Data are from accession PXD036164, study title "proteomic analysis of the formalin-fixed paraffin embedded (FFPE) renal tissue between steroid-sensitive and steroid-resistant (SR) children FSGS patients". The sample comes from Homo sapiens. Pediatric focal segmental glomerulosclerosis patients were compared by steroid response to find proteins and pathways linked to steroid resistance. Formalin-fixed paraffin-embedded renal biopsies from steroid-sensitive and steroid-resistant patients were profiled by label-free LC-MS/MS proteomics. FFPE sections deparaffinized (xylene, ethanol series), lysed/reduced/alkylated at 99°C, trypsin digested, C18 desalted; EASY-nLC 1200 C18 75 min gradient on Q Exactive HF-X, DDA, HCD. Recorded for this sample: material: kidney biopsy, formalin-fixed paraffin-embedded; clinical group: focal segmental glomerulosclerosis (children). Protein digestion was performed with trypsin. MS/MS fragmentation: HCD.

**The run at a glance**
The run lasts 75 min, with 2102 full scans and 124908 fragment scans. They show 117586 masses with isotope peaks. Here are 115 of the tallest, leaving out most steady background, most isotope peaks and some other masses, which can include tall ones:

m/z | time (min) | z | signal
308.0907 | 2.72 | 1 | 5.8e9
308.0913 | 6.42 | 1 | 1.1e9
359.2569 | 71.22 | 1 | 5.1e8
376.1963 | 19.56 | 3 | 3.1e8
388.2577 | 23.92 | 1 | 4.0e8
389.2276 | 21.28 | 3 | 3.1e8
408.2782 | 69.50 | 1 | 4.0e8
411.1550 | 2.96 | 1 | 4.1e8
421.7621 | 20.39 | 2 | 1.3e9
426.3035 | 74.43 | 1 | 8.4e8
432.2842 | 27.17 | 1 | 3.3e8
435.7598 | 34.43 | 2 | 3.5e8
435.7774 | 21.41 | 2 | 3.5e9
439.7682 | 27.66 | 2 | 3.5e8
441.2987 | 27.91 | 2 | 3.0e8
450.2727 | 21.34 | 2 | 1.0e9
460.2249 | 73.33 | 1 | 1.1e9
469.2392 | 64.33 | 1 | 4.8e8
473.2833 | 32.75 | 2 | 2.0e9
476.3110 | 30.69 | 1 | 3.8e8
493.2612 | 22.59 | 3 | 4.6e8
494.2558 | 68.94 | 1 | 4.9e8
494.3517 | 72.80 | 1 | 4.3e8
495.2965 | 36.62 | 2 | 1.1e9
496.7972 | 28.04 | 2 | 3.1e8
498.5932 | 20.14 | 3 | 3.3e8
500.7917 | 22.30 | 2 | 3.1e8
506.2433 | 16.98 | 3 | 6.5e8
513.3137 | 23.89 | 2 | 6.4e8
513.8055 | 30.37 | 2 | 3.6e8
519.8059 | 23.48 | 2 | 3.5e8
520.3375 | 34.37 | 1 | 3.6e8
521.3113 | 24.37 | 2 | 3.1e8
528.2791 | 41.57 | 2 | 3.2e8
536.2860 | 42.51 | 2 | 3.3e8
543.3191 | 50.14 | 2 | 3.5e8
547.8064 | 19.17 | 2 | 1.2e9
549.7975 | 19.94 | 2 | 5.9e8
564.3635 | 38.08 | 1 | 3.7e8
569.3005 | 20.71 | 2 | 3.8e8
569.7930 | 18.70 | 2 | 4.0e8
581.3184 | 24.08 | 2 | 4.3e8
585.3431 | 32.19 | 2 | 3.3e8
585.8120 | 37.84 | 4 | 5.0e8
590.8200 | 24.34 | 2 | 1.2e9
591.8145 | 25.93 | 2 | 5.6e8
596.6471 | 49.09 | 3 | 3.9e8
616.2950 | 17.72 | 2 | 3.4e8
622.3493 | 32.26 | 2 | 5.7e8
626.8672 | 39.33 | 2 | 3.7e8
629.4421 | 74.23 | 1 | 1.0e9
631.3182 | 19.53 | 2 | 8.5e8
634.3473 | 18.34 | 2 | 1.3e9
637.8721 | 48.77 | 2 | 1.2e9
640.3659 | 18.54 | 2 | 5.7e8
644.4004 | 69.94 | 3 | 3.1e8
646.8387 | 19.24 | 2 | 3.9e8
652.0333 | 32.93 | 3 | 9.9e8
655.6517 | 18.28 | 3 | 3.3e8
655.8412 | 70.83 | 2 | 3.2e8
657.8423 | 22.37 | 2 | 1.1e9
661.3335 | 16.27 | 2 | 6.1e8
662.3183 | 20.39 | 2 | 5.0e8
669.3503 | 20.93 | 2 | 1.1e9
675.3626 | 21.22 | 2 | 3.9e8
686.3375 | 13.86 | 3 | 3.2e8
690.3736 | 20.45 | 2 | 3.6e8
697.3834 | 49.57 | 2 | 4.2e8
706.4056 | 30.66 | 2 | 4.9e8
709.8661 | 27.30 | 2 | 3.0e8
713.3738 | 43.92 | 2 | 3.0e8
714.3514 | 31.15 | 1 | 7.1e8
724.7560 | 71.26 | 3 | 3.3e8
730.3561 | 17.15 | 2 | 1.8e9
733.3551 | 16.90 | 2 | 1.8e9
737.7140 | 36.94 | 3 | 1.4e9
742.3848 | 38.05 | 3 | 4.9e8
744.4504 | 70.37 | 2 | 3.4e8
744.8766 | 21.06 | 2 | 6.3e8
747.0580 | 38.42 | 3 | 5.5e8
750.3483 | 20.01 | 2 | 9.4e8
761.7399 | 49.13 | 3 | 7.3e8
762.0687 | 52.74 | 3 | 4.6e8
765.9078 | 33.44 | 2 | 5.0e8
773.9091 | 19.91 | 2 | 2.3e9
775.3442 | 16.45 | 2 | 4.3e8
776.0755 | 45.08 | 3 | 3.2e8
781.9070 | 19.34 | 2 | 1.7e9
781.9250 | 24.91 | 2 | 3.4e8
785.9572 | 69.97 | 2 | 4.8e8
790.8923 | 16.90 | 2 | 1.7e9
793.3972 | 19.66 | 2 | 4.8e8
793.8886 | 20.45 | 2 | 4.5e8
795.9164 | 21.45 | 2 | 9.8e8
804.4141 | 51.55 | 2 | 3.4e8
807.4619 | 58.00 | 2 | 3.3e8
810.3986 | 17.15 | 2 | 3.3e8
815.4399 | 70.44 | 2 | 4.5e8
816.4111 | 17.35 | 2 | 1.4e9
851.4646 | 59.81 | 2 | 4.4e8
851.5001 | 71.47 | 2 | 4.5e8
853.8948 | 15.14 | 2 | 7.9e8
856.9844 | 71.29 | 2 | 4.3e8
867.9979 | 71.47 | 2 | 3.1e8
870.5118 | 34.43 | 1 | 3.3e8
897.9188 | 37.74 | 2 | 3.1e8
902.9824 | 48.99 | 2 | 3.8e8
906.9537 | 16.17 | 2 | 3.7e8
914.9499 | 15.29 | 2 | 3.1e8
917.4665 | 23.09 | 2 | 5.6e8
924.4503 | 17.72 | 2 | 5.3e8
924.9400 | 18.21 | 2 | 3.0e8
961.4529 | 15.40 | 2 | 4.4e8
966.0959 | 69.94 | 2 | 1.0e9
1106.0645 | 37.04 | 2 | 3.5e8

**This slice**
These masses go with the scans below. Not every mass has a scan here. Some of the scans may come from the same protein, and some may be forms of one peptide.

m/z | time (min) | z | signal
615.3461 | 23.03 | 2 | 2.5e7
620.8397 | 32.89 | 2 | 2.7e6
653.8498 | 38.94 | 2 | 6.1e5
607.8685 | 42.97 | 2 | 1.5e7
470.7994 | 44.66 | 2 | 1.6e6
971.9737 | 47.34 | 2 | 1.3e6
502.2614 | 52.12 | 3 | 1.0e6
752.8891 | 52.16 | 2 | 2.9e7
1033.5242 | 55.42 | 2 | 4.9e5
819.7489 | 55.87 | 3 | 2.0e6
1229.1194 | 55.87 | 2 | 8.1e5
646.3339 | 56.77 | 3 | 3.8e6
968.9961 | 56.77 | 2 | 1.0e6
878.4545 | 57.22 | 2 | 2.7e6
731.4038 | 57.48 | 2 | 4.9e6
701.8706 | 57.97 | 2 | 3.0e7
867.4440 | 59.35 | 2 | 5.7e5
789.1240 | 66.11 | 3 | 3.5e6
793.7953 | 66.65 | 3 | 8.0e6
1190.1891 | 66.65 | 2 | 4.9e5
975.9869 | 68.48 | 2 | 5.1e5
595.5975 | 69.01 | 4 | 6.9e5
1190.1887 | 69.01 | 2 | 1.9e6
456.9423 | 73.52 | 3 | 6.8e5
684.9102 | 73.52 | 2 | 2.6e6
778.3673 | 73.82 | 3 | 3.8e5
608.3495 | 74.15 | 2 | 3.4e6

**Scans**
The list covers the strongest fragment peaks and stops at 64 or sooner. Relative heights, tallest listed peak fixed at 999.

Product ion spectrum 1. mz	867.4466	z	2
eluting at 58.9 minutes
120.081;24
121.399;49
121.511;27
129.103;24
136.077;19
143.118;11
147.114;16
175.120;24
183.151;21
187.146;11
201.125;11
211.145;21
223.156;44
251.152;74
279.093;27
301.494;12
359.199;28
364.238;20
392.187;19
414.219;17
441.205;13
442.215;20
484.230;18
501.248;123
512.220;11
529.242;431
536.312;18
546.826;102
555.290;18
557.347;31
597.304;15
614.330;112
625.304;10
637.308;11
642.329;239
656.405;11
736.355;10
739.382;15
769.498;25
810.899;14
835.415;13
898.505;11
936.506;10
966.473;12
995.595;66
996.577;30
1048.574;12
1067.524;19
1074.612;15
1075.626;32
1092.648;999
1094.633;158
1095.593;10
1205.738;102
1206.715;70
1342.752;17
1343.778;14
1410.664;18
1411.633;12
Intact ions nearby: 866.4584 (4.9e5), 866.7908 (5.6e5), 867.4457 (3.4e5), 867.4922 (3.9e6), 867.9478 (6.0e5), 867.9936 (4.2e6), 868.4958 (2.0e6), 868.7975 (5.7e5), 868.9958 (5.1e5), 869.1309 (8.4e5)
Candidate sequences:
#1 IPIDDLTMVVYDPDK (90%)
Source protein: Cadherin-related family member 2 (CDHR2, Q9BYE9)
Fragment annotation: 359.20 [y3], 129.10 [y1-H2O], 183.15 [a2], 211.15 [b2], 136.08 [immonium Y], 1067.52 [y9], 1410.66 [y12], 147.11 [y1], 810.90 [y14²⁺], 835.42 [y7], 966.47 [y8], 736.36 [y6]
Probably co-isolated: DYLHLPPEIVPATLR/2 at m/z 867.49, with 175.12 [y1], 392.19 [b3], 529.24 [b4], 557.35 [y5], 642.33 [b5], 739.38 [b6], 769.50 [y7], 995.60 [y9], 1092.65 [y10], 1205.74 [y11]

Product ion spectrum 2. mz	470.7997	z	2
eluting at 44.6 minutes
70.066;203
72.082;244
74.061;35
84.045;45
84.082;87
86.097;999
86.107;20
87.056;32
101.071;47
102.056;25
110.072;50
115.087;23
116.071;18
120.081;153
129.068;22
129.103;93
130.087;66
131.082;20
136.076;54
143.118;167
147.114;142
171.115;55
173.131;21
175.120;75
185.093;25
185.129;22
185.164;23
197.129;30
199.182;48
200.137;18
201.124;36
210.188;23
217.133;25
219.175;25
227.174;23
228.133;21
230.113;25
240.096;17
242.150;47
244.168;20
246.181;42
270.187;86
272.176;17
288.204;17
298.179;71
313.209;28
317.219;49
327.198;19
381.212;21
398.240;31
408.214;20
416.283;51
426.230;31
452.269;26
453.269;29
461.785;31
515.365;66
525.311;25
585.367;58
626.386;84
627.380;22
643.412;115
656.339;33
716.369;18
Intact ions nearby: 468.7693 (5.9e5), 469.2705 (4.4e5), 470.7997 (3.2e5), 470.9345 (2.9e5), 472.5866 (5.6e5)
Candidate sequences:
#1 (fo)-VGLQVVAVK (90%)
Source protein: 60 kDa heat shock protein, mitochondrial (HSPD1, P10809)
Fragment annotation: 86.10 [immonium L/I], 72.08 [immonium V], 143.12 [GL-CO internal], 147.11 [y1], 643.41 [y6], 129.10 [y1-H2O], 84.08 [immonium K-NH3], 270.19 [a3], 626.39 [y6-NH3], 298.18 [b3], 515.37 [y5], 130.09 [y1-NH3], 171.12 [GL internal], 416.28 [y4], 317.22 [y3], 101.07 [immonium Q], 242.15 [LQ internal], 84.05 [immonium Q-NH3], 246.18 [y2], 426.23 [b4], 461.79 [precursor-H2O²⁺], 398.24 [a4], 185.09 [b2], 525.31 [b5], 228.13 [QV internal], 200.14 [y4-NH3²⁺]

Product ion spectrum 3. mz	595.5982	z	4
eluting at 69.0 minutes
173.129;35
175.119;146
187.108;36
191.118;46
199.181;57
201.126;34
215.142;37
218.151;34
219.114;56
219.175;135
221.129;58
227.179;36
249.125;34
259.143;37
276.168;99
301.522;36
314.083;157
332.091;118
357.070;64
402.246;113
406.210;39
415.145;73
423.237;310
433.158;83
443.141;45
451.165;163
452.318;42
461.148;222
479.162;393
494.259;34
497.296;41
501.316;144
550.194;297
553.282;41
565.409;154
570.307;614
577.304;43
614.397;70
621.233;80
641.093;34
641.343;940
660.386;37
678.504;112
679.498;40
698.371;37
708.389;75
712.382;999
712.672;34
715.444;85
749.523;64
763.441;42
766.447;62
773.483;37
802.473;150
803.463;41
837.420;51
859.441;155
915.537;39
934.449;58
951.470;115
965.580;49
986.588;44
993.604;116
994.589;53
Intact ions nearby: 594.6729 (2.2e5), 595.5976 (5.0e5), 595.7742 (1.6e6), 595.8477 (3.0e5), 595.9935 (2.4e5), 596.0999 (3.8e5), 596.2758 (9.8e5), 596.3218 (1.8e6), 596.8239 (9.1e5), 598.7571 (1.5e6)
Candidate sequences:
#1 K(me)PLVIIAEDVDGEALSTLVLNR (85%)
Source protein: 60 kDa heat shock protein, mitochondrial (HSPD1, P10809)
Fragment annotation: 565.41 [b5], 802.47 [y7], 175.12 [y1], 501.32 [y4], 993.60 [b9], 402.25 [y3], 678.50 [b6], 715.44 [y6], 614.40 [y5], 749.52 [b7], 986.59 [y9], 452.32 [b4], 497.30 [b9²⁺], 218.15 [b4-NH3²⁺]

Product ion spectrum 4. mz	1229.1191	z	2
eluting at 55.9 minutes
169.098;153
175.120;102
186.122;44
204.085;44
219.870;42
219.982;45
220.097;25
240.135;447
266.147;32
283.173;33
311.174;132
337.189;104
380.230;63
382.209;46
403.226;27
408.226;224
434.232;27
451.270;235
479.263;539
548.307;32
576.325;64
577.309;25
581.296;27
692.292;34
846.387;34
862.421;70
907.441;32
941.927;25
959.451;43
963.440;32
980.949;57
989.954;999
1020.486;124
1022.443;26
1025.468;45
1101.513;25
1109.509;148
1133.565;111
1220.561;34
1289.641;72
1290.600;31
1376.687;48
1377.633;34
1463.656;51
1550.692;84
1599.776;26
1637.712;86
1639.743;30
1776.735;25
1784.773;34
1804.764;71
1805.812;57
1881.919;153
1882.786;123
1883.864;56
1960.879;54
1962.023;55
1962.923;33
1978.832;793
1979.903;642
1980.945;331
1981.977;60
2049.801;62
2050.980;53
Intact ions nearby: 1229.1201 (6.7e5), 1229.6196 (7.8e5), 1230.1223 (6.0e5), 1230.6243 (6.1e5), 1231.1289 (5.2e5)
Candidate sequences:
#1 PAAPAAPPFSSSSGVLGTGLC(cam)ELDR (99%)
Source protein: Transforming growth factor beta-1-induced transcript 1 protein (TGFB1I1, O43294)
Fragment annotation: 479.26 [b6], 240.14 [b3], 451.27 [a6], 408.23 [b5], 1881.92 [y18], 169.10 [b2], 311.17 [AAPA internal], 1020.49 [y9], 1133.57 [y10], 337.19 [b4], 175.12 [y1], 1289.64 [y12], 862.42 [y7], 576.33 [b7], 380.23 [a5], 1376.69 [y13], 403.23 [y3]

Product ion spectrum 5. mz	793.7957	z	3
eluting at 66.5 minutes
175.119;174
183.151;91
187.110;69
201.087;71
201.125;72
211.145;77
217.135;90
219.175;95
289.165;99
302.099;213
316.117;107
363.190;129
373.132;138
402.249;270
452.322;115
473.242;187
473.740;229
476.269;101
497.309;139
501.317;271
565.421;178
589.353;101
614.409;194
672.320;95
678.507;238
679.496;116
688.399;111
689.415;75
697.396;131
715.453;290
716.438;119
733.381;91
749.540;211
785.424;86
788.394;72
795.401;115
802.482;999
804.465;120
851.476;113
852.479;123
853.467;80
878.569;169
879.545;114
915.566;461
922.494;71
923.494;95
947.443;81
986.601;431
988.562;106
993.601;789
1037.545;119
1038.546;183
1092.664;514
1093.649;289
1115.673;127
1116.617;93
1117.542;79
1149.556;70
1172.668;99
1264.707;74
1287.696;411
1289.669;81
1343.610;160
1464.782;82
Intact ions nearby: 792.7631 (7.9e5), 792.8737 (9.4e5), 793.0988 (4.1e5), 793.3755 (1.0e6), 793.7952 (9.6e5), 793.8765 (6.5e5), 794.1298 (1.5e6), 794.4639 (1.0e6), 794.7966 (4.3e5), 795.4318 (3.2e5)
The same neutral mass as scan 3, in a different charge state, but 2 min earlier. Shared peaks include that scan's b9²⁺, y1, y3, y4, y5, y6, y7 and y9.
Candidate sequences:
#1 K(me)PLVIIAEDVDGEALSTLVLNR (85%)
Source protein: 60 kDa heat shock protein, mitochondrial (HSPD1, P10809)
Fragment annotation: 802.48 [y7], 993.60 [b9], 1092.66 [b10], 915.57 [y8], 986.60 [y9], 1287.70 [y12], 715.45 [y6], 501.32 [y4], 402.25 [y3], 302.10 [DGE internal], 749.54 [b7], 614.41 [y5], 175.12 [y1], 878.57 [b8], 497.31 [b9²⁺], 697.40 [b13²⁺], 452.32 [b4], 316.12 [AED internal], 289.17 [y2], 1172.67 [y11], 183.15 [PL-CO internal], 1464.78 [b14], 211.15 [PL internal], 1264.71 [b12], 201.13 [LS internal], 201.09 [AE internal]

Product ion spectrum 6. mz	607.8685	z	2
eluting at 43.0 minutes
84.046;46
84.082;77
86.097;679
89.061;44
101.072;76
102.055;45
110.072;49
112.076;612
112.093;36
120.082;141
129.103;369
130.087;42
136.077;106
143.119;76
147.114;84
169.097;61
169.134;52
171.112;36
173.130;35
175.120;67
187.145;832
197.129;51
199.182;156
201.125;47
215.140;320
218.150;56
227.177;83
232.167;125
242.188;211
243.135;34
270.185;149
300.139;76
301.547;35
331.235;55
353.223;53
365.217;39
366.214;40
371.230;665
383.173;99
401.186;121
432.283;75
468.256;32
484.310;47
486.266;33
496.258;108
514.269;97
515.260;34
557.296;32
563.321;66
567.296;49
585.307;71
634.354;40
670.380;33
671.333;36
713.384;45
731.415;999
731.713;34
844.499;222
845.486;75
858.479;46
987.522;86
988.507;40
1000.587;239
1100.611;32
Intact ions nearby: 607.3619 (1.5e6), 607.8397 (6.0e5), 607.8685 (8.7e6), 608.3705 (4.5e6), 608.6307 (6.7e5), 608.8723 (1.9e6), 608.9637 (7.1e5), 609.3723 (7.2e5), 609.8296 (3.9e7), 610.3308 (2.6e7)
Candidate sequences:
#1 TLK(fo)IPAMTIAK (90%)
Source protein: 60 kDa heat shock protein, mitochondrial (HSPD1, P10809)
Fragment annotation: 731.42 [y7], 187.15 [a2], 86.10 [immonium L/I], 371.23 [b3], 129.10 [y1-H2O], 215.14 [b2], 1000.59 [y9], 844.50 [y8], 401.19 [PAMT internal], 514.27 [PAMTI internal], 147.11 [y1], 84.08 [immonium K-NH3], 300.14 [PAM internal], 432.28 [y4], 585.31 [PAMTIA internal], 563.32 [y5], 169.10 [PA internal], 218.15 [y2], 331.24 [y3], 353.22 [b3-H2O], 197.13 [b2-H2O], 201.13 [y2-NH3], 484.31 [b4], 130.09 [y1-NH3], 366.21 [y7²⁺], 634.35 [y6]

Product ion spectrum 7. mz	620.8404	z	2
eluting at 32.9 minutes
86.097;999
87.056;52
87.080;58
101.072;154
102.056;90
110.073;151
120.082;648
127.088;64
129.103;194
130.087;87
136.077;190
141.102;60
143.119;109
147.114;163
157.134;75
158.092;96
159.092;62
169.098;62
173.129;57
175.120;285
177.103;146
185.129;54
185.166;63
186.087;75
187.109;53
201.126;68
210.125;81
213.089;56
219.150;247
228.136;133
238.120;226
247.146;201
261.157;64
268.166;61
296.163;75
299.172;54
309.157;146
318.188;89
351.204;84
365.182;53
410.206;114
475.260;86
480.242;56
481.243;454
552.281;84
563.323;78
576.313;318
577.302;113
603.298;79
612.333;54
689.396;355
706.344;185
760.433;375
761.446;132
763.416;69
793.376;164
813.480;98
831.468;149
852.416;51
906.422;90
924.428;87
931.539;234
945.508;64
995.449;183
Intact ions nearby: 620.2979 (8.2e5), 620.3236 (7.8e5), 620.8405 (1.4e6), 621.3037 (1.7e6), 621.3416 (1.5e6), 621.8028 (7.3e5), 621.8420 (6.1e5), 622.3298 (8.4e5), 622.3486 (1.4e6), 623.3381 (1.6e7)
Candidate sequences:
#1 (pyro)-QAINAALTQATR (99%)
Source protein: Cadherin-related family member 2 (CDHR2, Q9BYE9)
Fragment annotation: 86.10 [immonium L/I], 481.24 [b5], 760.43 [y7], 689.40 [y6], 576.31 [y5], 175.12 [y1], 101.07 [immonium Q], 831.47 [y8], 410.21 [b4], 158.09 [y1-NH3], 475.26 [y4], 552.28 [b6], 296.16 [b3], 945.51 [y9], 268.17 [a3], 299.17 [AIN internal], 87.06 [immonium N]
Probably co-isolated: VFAMSPEEFGK/2 at m/z 621.30, with 147.11 [y1], 247.15 [b2], 351.20 [y3], 706.34 [y6], 793.38 [y7], 995.45 [y9]

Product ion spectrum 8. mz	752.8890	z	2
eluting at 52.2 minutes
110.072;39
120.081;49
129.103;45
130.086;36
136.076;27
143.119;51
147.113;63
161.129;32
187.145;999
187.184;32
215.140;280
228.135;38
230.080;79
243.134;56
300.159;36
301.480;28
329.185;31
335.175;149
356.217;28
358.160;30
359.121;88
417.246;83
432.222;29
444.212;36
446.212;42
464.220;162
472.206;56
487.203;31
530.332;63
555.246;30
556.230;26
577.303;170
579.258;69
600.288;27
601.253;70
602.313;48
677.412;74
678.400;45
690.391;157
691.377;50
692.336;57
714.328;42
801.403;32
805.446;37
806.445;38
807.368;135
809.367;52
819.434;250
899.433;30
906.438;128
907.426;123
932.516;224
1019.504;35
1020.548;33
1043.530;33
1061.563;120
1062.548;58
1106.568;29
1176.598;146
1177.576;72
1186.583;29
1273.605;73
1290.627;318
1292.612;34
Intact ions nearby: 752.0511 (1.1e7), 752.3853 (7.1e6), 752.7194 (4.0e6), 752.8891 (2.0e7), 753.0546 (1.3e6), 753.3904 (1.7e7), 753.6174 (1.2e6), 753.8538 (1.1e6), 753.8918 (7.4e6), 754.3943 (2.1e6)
Candidate sequences:
#1 TLNDELEIIEGMK (99%)
Source protein: 60 kDa heat shock protein, mitochondrial (HSPD1, P10809)
Fragment annotation: 187.15 [a2], 1290.63 [y11], 215.14 [b2], 819.43 [y7], 932.52 [y8], 577.30 [y5], 464.22 [y4], 690.39 [y6], 335.18 [y3], 1176.60 [y10], 1061.56 [y9], 359.12 [NDE internal], 230.08 [ND internal], 1273.61 [y11-NH3], 147.11 [y1], 243.13 [EL internal], 472.21 [LNDE internal], 129.10 [y1-H2O], 446.21 [y4-H2O], 228.14 [LN internal], 300.16 [IEG internal], 130.09 [y1-NH3], 444.21 [b4], 487.20 [DELE internal], 329.19 [b3], 555.25 [b5-H2O], 358.16 [DEL internal], 356.22 [LEI internal], 556.23 [b5-NH3]

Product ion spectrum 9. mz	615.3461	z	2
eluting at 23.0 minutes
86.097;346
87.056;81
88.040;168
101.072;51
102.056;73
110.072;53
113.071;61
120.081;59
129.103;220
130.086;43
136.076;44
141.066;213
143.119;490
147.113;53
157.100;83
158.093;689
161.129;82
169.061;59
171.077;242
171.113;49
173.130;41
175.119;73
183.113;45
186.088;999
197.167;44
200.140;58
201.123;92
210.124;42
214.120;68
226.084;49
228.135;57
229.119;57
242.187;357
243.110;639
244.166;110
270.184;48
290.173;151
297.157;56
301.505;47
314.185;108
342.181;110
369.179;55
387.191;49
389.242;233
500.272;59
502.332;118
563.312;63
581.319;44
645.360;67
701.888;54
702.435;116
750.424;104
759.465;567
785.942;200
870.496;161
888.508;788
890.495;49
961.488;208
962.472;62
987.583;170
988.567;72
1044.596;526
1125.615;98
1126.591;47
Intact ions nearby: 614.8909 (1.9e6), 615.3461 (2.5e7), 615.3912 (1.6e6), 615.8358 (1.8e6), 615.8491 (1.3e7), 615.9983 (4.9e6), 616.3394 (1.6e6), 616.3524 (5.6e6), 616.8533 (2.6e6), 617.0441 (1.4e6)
Candidate sequences:
#1 NAGVEGSLIVE(me)K (85%)
Source protein: 60 kDa heat shock protein, mitochondrial (HSPD1, P10809)
Fragment annotation: 186.09 [b2], 888.51 [y8], 158.09 [a2], 243.11 [b3], 759.47 [y7], 1044.60 [y10], 86.10 [immonium L/I], 389.24 [y3], 129.10 [y1-H2O], 987.58 [y9], 870.50 [y8-H2O], 290.17 [y2], 342.18 [b4], 314.19 [a4], 201.12 [SL internal], 157.10 [GV internal], 87.06 [a1], 102.06 [immonium E], 169.06 [b2-NH3], 229.12 [VE internal], 228.14 [AGV internal], 147.11 [y1], 387.19 [EGSL internal], 226.08 [b3-NH3], 183.11 [SL-H2O internal], 130.09 [y1-NH3], 173.13 [SL-CO internal]

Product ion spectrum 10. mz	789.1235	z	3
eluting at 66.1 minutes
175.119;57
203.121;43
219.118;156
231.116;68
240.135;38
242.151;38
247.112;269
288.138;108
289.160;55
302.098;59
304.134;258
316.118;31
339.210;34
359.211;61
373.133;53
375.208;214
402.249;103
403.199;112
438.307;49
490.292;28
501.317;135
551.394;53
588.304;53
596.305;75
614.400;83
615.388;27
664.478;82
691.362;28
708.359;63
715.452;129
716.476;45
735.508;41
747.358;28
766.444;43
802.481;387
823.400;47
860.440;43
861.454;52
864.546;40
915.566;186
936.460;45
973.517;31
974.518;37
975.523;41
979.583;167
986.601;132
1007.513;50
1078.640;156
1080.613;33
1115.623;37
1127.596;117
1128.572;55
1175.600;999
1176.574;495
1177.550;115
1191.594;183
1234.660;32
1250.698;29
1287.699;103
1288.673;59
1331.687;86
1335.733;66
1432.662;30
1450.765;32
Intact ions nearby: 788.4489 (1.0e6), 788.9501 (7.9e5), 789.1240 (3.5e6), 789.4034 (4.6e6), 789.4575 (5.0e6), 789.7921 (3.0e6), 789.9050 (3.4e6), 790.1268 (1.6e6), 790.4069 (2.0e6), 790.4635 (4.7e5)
Compared with scan 3, this peptide measures about 14.02 Da lighter. The peaks in common include scan 3's y1, y3, y4, y5, y6, y7 and y9. Shifted by that mass: scan 3's b4 to 438.31, b5 to 551.39, b6 to 664.48, b7 to 735.51, b9 to 979.58.
Candidate sequences:
#1 KPLVIIAEDVDGEALSTLVLNR (99%)
Source protein: 60 kDa heat shock protein, mitochondrial (HSPD1, P10809)
Fragment annotation: 802.48 [y7], 915.57 [y8], 979.58 [b9], 1078.64 [b10], 501.32 [y4], 986.60 [y9], 715.45 [y6], 1287.70 [y12], 402.25 [y3], 614.40 [y5], 664.48 [b6], 302.10 [DGE internal], 175.12 [y1], 289.16 [y2], 551.39 [b5], 373.13 [DGEA internal], 438.31 [b4], 735.51 [b7], 864.55 [b8], 1115.62 [y10], 1450.77 [b14], 1250.70 [b12], 490.29 [b9²⁺]
Probably co-isolated: M(ox)VGVPAALDMMLTGR/2 at m/z 789.40, with 247.11 [b2], 304.13 [b3], 403.20 [b4], 936.46 [y8], 1175.60 [y11], 1331.69 [y13]

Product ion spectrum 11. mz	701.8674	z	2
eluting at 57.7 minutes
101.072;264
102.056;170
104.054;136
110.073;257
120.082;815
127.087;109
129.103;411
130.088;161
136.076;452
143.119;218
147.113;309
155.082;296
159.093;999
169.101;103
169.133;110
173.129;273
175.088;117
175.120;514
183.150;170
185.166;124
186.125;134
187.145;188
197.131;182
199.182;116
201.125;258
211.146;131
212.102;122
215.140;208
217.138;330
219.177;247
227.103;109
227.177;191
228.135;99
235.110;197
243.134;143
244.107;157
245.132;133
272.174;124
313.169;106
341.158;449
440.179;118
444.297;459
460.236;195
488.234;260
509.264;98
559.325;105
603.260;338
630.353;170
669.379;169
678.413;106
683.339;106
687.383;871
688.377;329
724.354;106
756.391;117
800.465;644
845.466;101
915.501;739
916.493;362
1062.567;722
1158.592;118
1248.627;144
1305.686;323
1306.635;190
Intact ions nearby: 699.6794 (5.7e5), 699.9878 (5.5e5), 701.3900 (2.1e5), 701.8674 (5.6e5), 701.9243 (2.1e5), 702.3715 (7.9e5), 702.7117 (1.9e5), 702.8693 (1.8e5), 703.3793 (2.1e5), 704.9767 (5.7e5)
Candidate sequences:
#1 PGWFDIGADGVIR (99%)
Source protein: Cadherin-related family member 2 (CDHR2, Q9BYE9)
Fragment annotation: 159.09 [immonium W], 687.38 [y7], 120.08 [immonium F], 915.50 [y9], 1062.57 [y10], 800.47 [y8], 175.12 [y1], 444.30 [y4], 341.16 [b3], 603.26 [b5], 1305.69 [y12], 155.08 [b2], 488.23 [b4], 460.24 [a4], 630.35 [y6], 669.38 [y7-H2O], 1248.63 [y11], 127.09 [a2], 313.17 [a3], 559.33 [y5]

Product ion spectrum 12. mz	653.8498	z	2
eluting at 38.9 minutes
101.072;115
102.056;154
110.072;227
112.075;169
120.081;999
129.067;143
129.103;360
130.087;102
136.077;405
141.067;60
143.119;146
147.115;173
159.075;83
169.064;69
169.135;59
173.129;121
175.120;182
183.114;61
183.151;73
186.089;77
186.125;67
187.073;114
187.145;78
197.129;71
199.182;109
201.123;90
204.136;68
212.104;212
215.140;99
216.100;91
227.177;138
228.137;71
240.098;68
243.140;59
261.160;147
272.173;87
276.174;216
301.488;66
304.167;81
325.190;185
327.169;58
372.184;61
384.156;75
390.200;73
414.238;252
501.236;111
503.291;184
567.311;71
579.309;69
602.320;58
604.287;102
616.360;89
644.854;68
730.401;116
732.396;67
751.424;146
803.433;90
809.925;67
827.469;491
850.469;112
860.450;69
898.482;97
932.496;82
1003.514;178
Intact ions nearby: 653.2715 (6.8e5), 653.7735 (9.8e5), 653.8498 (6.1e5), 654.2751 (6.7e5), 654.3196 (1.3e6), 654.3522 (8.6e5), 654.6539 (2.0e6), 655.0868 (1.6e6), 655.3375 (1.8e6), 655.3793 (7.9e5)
Candidate sequences: none found

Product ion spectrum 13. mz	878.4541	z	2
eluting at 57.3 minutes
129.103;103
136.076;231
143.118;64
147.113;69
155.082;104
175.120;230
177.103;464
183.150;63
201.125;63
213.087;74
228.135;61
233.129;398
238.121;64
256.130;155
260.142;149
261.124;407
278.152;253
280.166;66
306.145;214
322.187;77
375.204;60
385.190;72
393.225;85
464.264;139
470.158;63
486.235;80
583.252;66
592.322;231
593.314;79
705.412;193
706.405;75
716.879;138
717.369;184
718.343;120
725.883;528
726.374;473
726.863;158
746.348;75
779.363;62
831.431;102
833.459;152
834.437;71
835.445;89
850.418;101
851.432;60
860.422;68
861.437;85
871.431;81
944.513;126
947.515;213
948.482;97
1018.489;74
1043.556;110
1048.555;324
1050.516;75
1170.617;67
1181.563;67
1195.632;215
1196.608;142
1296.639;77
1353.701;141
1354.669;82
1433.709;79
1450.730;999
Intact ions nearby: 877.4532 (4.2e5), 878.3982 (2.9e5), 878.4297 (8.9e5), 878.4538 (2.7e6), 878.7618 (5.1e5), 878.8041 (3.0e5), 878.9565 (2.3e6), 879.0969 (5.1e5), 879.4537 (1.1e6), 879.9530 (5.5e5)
Candidate sequences:
#1 (cam)-FTPGTFTNQIQAAFR (70%)
Source protein: Small ribosomal subunit protein uS2 (RPSA, P08865), if the peptide is right
Fragment annotation: 1450.73 [y13], 725.88 [y13²⁺], 177.10 [a1], 1048.56 [y9], 278.15 [a2], 592.32 [y5], 175.12 [y1], 1195.63 [y10], 306.15 [b2], 947.52 [y8], 705.41 [y6], 717.37 [y13-NH3²⁺], 256.13 [TPG internal], 833.46 [y7], 1353.70 [y12], 464.26 [y4], 716.88 [y13-H2O²⁺], 155.08 [PG internal], 393.23 [y3], 1433.71 [y13-NH3], 322.19 [y2], 385.19 [b3-H2O], 238.12 [TPG-H2O internal], 375.20 [a3]

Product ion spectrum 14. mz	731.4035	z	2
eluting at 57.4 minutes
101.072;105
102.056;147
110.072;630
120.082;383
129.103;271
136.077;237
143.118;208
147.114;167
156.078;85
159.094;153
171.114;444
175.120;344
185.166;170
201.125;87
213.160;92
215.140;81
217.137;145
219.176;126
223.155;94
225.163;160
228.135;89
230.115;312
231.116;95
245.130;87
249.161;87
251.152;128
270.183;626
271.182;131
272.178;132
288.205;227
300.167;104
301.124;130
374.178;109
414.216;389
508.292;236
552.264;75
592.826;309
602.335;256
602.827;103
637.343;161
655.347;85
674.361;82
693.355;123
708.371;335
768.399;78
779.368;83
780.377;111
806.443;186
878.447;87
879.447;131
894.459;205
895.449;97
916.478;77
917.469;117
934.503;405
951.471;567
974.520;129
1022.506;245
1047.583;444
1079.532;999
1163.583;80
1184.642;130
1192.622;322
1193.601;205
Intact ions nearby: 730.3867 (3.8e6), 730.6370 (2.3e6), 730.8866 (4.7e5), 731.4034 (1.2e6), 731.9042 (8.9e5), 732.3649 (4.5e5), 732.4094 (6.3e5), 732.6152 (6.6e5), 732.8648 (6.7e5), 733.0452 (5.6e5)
Candidate sequences:
#1 GLVLGAGWAEGYLR (99%)
Source protein: Cadherin-related family member 2 (CDHR2, Q9BYE9)
Fragment annotation: 1079.53 [y10], 270.18 [b3], 951.47 [y8], 171.11 [b2], 175.12 [y1], 708.37 [y6], 1192.62 [y11], 1022.51 [y9], 136.08 [immonium Y], 508.29 [y4], 288.21 [y2], 143.12 [a2], 894.46 [y7], 185.17 [LV-CO internal], 637.34 [y12-H2O²⁺], 159.09 [immonium W], 102.06 [immonium E], 213.16 [LV internal]

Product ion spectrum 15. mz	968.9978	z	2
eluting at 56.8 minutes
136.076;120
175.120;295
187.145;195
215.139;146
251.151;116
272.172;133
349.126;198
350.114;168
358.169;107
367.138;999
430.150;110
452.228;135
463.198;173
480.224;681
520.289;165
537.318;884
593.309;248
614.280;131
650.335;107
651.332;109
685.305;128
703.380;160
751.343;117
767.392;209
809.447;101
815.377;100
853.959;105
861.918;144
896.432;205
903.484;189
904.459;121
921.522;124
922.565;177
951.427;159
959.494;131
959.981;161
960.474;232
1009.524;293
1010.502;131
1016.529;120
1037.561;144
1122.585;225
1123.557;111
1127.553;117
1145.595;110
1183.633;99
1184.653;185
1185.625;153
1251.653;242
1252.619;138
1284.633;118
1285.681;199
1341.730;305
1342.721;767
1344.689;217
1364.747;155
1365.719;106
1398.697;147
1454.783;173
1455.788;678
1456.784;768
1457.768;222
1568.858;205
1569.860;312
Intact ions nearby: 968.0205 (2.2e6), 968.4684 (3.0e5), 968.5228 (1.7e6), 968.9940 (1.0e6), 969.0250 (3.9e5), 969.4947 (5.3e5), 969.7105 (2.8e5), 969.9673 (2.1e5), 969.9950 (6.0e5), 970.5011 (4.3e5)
Relative to scan 8, the neutral mass is about 432.22 Da heavier. Shared peaks include scan 8's b2. Shifted by that mass: scan 8's y3 to 767.39 (y6 here), y4 to 896.43 (y7 here), y5 to 1009.52 (y8 here), y6 to 1122.59 (y9 here), y7 to 1251.65 (y10 here).
Candidate sequences:
#1 TLNDELEIIEGMK(me)FDR (65%)
#2 TLNDELEIIEGMKFD(me)R (20%)
The peaks do not settle the modification site.
Source protein: 60 kDa heat shock protein, mitochondrial (HSPD1, P10809)
Fragment annotation (top candidate): 175.12 [y1], 1009.52 [y8], 1251.65 [y10], 960.47 [precursor-NH3²⁺], 1122.59 [y9], 767.39 [y6], 896.43 [y7], 187.15 [a2], 959.98 [precursor-H2O²⁺], 1364.75 [y11], 215.14 [b2], 861.92 [y14²⁺], 815.38 [b7]

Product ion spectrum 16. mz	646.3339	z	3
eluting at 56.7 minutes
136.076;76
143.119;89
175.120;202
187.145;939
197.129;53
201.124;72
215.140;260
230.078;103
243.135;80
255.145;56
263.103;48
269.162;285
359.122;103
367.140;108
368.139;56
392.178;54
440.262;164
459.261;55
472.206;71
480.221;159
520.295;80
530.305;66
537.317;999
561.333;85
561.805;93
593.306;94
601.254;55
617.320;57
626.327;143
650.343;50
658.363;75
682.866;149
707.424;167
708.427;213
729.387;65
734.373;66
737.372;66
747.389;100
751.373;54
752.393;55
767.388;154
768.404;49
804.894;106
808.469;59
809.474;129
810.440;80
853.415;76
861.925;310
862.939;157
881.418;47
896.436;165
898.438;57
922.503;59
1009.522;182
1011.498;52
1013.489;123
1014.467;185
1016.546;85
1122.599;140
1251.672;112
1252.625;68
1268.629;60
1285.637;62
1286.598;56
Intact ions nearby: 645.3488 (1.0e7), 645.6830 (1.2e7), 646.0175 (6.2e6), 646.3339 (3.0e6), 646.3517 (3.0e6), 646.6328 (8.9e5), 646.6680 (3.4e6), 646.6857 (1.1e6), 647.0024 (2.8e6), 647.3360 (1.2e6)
Against scan 8, the neutral mass is about 432.22 Da heavier. Shared peaks include scan 8's b2. Moved by the same mass: that scan's y3 to 767.39 (y6 here), y4 to 896.44 (y7 here), y5 to 1009.52 (y8 here), y6 to 1122.60 (y9 here).
Candidate sequences:
#1 TLNDELEIIEGMK(me)FDR (65%)
#2 TLNDELEIIEGMKFD(me)R (20%)
The peaks do not settle the modification site.
Source protein: 60 kDa heat shock protein, mitochondrial (HSPD1, P10809)
Fragment annotation (top candidate): 187.15 [a2], 861.93 [y14²⁺], 215.14 [b2], 175.12 [y1], 1009.52 [y8], 896.44 [y7], 767.39 [y6], 682.87 [y11²⁺], 626.33 [y10²⁺], 1122.60 [y9], 804.89 [y13²⁺], 359.12 [NDE internal], 747.39 [y12²⁺], 561.81 [y9²⁺], 853.42 [y14-NH3²⁺], 472.21 [LNDE internal], 617.32 [y10-H2O²⁺], 197.13 [b2-H2O]

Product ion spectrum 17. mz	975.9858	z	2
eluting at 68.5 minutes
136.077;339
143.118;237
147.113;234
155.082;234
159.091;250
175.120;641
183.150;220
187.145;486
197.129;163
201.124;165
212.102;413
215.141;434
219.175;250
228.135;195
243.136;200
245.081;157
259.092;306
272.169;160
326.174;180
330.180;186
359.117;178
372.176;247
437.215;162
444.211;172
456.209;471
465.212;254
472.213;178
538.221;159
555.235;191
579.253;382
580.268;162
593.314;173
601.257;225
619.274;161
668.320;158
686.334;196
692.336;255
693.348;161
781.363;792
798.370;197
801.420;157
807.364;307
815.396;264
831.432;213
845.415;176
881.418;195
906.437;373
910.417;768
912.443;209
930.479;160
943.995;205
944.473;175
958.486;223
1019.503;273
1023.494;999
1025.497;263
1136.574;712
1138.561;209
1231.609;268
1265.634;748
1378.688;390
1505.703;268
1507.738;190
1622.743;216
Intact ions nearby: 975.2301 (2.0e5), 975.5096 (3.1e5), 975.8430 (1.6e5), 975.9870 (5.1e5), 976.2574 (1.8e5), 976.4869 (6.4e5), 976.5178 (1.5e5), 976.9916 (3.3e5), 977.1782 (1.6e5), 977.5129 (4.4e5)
Compared with scan 8, this peptide measures about 446.19 Da heavier. The peaks in common include that scan's b2 and b4. Moved by the same mass: scan 8's y1 to 593.31 (y4 here), y3 to 781.36 (y6 here), y4 to 910.42 (y7 here), y5 to 1023.49 (y8 here), y6 to 1136.57 (y9 here).
Candidate sequences:
#1 TLNDELEIIEGMK(fo)FDR (90%)
Source protein: 60 kDa heat shock protein, mitochondrial (HSPD1, P10809)
Fragment annotation: 1023.49 [y8], 781.36 [y6], 910.42 [y7], 1265.63 [y10], 1136.57 [y9], 175.12 [y1], 187.15 [a2], 215.14 [b2], 1378.69 [y11], 372.18 [ELE internal], 1622.74 [y13], 243.14 [EL internal], 686.33 [b6], 228.14 [LN internal], 555.24 [b5-H2O], 1507.74 [y12], 593.31 [y4], 444.21 [b4], 197.13 [b2-H2O], 437.22 [y3], 668.32 [b6-H2O]

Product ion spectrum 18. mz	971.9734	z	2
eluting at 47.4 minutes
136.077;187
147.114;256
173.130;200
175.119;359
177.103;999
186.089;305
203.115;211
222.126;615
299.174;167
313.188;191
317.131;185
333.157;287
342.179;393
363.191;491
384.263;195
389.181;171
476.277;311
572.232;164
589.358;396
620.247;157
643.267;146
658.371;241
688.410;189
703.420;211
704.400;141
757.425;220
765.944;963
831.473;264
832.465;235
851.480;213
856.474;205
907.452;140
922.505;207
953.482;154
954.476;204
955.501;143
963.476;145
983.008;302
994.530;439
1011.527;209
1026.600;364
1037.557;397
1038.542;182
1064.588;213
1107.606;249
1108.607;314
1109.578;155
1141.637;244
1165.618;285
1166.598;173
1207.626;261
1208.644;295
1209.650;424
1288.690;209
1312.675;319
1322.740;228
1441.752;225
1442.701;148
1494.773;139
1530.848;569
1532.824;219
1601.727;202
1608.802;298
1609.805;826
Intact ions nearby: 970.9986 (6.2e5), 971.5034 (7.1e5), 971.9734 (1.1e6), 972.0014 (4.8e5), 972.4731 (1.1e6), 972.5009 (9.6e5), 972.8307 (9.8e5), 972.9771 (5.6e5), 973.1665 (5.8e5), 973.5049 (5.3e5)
Candidate sequences:
#1 GQK(fo)C(cam)EFQDAYVLLSEK (90%)
Source protein: 60 kDa heat shock protein, mitochondrial (HSPD1, P10809)
Fragment annotation: 363.19 [y3], 1037.56 [y9], 589.36 [y5], 342.18 [b3], 1312.68 [y11], 476.28 [y4], 186.09 [b2], 1165.62 [y10], 147.11 [y1], 1441.75 [y12], 851.48 [y7], 136.08 [immonium Y]

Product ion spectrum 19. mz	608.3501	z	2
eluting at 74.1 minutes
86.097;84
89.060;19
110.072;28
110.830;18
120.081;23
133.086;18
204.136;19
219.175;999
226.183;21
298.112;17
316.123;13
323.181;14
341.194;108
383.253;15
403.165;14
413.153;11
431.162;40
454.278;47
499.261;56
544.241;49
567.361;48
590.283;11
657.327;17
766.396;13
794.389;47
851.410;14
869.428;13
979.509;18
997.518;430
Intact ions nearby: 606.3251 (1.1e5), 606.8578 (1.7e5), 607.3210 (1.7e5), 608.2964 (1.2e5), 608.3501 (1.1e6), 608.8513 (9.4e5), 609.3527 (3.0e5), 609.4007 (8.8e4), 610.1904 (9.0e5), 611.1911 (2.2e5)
Candidate sequences:
#1 YRDTLILHGK (90%)
Source protein: Serine/threonine-protein kinase Nek4 (NEK4, P51957)
Fragment annotation: 341.19 [y3], 86.10 [immonium L/I], 567.36 [y5], 454.28 [y4], 110.07 [immonium H], 204.14 [y2], 323.18 [y3-H2O]

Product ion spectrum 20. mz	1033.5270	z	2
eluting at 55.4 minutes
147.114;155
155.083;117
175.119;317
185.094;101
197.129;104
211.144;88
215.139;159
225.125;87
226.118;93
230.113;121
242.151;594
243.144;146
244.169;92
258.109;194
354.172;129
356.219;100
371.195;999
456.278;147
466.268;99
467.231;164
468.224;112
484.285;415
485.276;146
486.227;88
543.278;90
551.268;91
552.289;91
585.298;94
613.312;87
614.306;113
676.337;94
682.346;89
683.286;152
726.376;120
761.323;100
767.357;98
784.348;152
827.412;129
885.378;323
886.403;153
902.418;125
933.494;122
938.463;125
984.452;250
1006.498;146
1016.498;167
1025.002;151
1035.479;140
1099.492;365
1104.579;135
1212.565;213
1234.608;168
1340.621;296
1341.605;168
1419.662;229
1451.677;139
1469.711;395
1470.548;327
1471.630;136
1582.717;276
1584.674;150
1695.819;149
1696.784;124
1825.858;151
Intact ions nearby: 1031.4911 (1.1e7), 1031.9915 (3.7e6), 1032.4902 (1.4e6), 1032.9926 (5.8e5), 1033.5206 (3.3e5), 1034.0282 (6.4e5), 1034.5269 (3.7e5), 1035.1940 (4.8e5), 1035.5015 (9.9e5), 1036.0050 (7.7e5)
Candidate sequences:
#1 IQEIIEQLDVTTS(fo)EYEK (80%)
Source protein: 60 kDa heat shock protein, mitochondrial (HSPD1, P10809), if the peptide is right
Fragment annotation: 371.20 [b3], 242.15 [b2], 484.29 [b4], 1099.49 [y9], 885.38 [y7], 1340.62 [y11], 1582.72 [y13], 984.45 [y8], 1212.57 [y10], 258.11 [QE internal], 147.11 [y1], 683.29 [y5], 784.35 [y6], 1025.00 [precursor-NH3²⁺], 1695.82 [y14], 1451.68 [y12-H2O], 354.17 [b3-NH3], 230.11 [QE-CO internal], 356.22 [EII internal], 466.27 [b4-H2O], 225.13 [b2-NH3]

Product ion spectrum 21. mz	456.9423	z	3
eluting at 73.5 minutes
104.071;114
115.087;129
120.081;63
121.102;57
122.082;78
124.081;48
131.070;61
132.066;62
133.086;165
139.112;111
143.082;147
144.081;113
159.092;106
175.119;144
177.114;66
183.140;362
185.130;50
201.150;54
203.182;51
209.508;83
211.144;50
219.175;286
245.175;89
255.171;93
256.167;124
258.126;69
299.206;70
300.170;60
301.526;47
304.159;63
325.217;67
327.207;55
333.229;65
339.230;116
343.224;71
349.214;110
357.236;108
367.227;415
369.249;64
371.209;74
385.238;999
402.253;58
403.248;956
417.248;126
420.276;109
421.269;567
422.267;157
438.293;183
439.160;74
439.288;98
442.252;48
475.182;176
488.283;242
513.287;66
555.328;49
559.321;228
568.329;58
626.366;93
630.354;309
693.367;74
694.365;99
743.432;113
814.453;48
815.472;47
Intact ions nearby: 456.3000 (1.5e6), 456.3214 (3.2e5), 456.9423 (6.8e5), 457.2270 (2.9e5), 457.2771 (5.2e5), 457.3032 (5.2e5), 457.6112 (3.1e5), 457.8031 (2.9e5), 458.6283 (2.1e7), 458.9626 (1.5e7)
Candidate sequences:
#1 AALLWALAAALER (99%)
Source protein: Aldehyde dehydrogenase family 16 member A1 (ALDH16A1, Q8IZ83)
Fragment annotation: 630.35 [y6], 488.28 [y4], 559.32 [y5], 143.08 [b2], 175.12 [y1], 115.09 [a2], 417.25 [y3], 256.17 [b3], 743.43 [y7], 159.09 [immonium W], 626.37 [b6], 371.21 [LWA internal], 369.25 [b4], 304.16 [y2], 555.33 [b5]

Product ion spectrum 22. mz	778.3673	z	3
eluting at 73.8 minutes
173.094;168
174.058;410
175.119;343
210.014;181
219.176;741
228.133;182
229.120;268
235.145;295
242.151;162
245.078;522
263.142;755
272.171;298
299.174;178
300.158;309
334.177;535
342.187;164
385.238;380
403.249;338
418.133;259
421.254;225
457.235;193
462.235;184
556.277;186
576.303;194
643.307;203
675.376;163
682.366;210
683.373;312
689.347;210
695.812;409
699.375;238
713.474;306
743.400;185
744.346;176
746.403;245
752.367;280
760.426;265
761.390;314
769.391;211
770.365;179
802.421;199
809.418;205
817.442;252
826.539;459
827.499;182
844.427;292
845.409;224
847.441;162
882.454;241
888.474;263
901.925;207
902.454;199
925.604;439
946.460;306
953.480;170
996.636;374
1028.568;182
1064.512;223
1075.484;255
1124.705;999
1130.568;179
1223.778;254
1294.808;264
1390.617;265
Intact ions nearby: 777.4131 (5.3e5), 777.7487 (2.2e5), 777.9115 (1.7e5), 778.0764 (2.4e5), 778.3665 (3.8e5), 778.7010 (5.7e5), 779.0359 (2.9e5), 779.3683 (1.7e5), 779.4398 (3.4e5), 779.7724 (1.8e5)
Candidate sequences:
#1 (ac)-MEDLDALLSDLETTTSHM(ox)PR (99%)
Source protein: Transforming growth factor beta-1-induced transcript 1 protein (TGFB1I1, O43294)
Fragment annotation: 174.06 [b1], 695.81 [y12²⁺], 175.12 [y1], 300.16 [LDA internal], 946.46 [y8], 272.17 [y2], 844.43 [y15²⁺], 752.37 [y13²⁺], 1390.62 [y12], 418.13 [b3], 1075.48 [y9], 845.41 [y7], 901.93 [y16²⁺], 643.31 [y5], 556.28 [y4], 744.35 [y6]

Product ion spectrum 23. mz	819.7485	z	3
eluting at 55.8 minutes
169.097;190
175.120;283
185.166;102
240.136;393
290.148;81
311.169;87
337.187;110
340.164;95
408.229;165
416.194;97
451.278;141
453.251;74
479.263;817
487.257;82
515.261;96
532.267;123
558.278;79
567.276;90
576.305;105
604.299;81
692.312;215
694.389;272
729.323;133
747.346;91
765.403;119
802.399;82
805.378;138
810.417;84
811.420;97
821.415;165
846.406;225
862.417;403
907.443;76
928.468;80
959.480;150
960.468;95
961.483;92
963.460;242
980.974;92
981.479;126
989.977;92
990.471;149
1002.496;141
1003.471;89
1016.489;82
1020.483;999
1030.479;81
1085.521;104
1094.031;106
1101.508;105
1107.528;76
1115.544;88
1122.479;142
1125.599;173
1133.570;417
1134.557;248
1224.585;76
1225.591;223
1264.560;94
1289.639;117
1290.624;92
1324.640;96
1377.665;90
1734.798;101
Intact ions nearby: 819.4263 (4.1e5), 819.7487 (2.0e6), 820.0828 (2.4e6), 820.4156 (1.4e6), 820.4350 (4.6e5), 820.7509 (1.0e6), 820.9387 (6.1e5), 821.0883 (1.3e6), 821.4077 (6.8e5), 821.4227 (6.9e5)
Same neutral mass as scan 4, in a different charge state and at about the same time. The peaks in common include scan 4's b4, b5, b6, y1, y7, y9, y10 and y12.
Candidate sequences:
#1 PAAPAAPPFSSSSGVLGTGLC(cam)ELDR (99%)
Source protein: Transforming growth factor beta-1-induced transcript 1 protein (TGFB1I1, O43294)
Fragment annotation: 1020.48 [y9], 479.26 [b6], 1133.57 [y10], 862.42 [y7], 240.14 [b3], 175.12 [y1], 963.46 [y8], 1225.59 [b14], 692.31 [y5], 169.10 [b2], 408.23 [b5], 990.47 [y19²⁺ isotope], 805.38 [y6], 981.48 [y19-NH3²⁺], 532.27 [y4], 1289.64 [y12], 337.19 [b4], 576.31 [b7], 1324.64 [b15], 980.97 [y19-H2O²⁺], 989.98 [y19²⁺], 567.28 [y10²⁺], 1003.47 [y9-NH3], 1115.54 [y10-H2O], 1016.49 [y20-H2O²⁺], 290.15 [y2], 558.28 [y10-H2O²⁺]

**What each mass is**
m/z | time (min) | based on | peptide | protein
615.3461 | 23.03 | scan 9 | NAGVEGSLIVE(me)K | HSPD1
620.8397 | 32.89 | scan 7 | (pyro)-QAINAALTQATR | CDHR2
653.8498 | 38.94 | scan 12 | not assigned | -
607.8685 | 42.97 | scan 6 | TLK(fo)IPAMTIAK | HSPD1
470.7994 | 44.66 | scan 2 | (fo)-VGLQVVAVK | HSPD1
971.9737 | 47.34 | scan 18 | GQK(fo)C(cam)EFQDAYVLLSEK | HSPD1
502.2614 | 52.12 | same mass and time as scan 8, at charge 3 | TLNDELEIIEGMK | HSPD1
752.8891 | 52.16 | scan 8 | TLNDELEIIEGMK | HSPD1
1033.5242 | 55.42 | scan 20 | IQEIIEQLDVTTS(fo)EYEK (uncertain) | HSPD1, if the peptide is right
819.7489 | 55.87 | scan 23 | PAAPAAPPFSSSSGVLGTGLC(cam)ELDR | TGFB1I1
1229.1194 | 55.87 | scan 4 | PAAPAAPPFSSSSGVLGTGLC(cam)ELDR | TGFB1I1
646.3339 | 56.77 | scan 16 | TLNDELEIIEGMK(me)FDR (site uncertain) | HSPD1
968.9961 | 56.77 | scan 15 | TLNDELEIIEGMK(me)FDR (site uncertain) | HSPD1
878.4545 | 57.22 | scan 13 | (cam)-FTPGTFTNQIQAAFR (uncertain) | RPSA, if the peptide is right
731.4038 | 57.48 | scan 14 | GLVLGAGWAEGYLR | CDHR2
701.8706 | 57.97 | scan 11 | PGWFDIGADGVIR | CDHR2
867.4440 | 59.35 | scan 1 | IPIDDLTMVVYDPDK | CDHR2
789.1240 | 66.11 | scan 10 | KPLVIIAEDVDGEALSTLVLNR | HSPD1
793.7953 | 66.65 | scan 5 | K(me)PLVIIAEDVDGEALSTLVLNR | HSPD1
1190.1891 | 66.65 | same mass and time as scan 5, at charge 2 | K(me)PLVIIAEDVDGEALSTLVLNR | HSPD1
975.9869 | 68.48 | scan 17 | TLNDELEIIEGMK(fo)FDR | HSPD1
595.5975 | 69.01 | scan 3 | K(me)PLVIIAEDVDGEALSTLVLNR | HSPD1
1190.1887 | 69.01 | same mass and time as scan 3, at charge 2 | K(me)PLVIIAEDVDGEALSTLVLNR | HSPD1
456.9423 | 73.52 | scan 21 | AALLWALAAALER | ALDH16A1
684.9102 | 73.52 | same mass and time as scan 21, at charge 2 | AALLWALAAALER | ALDH16A1
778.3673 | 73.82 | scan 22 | (ac)-MEDLDALLSDLETTTSHM(ox)PR | TGFB1I1
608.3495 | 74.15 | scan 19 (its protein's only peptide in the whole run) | YRDTLILHGK | NEK4 (rests on one peptide)

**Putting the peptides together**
- Scans 1, 7, 11 and 14: 4 peptides of Cadherin-related family member 2 (CDHR2, Q9BYE9). These scans cover residues 286-298, 384-398, 746-759 and 1065-1076 of its 1310 residues.
- Scans 2, 3, 5, 6, 8, 9, 10, 15, 16, 17 and 18: 7 peptides of 60 kDa heat shock protein, mitochondrial (HSPD1, P10809). These scans cover residues 206-221, 234-249, 269-290, 293-301 and 471-493 of its 573 residues. Scan 20 may belong here too.
- Scans 4, 22 and 23: 2 peptides of Transforming growth factor beta-1-induced transcript 1 protein (TGFB1I1, O43294). These scans cover residues 1-20 and 71-95 of its 461 residues.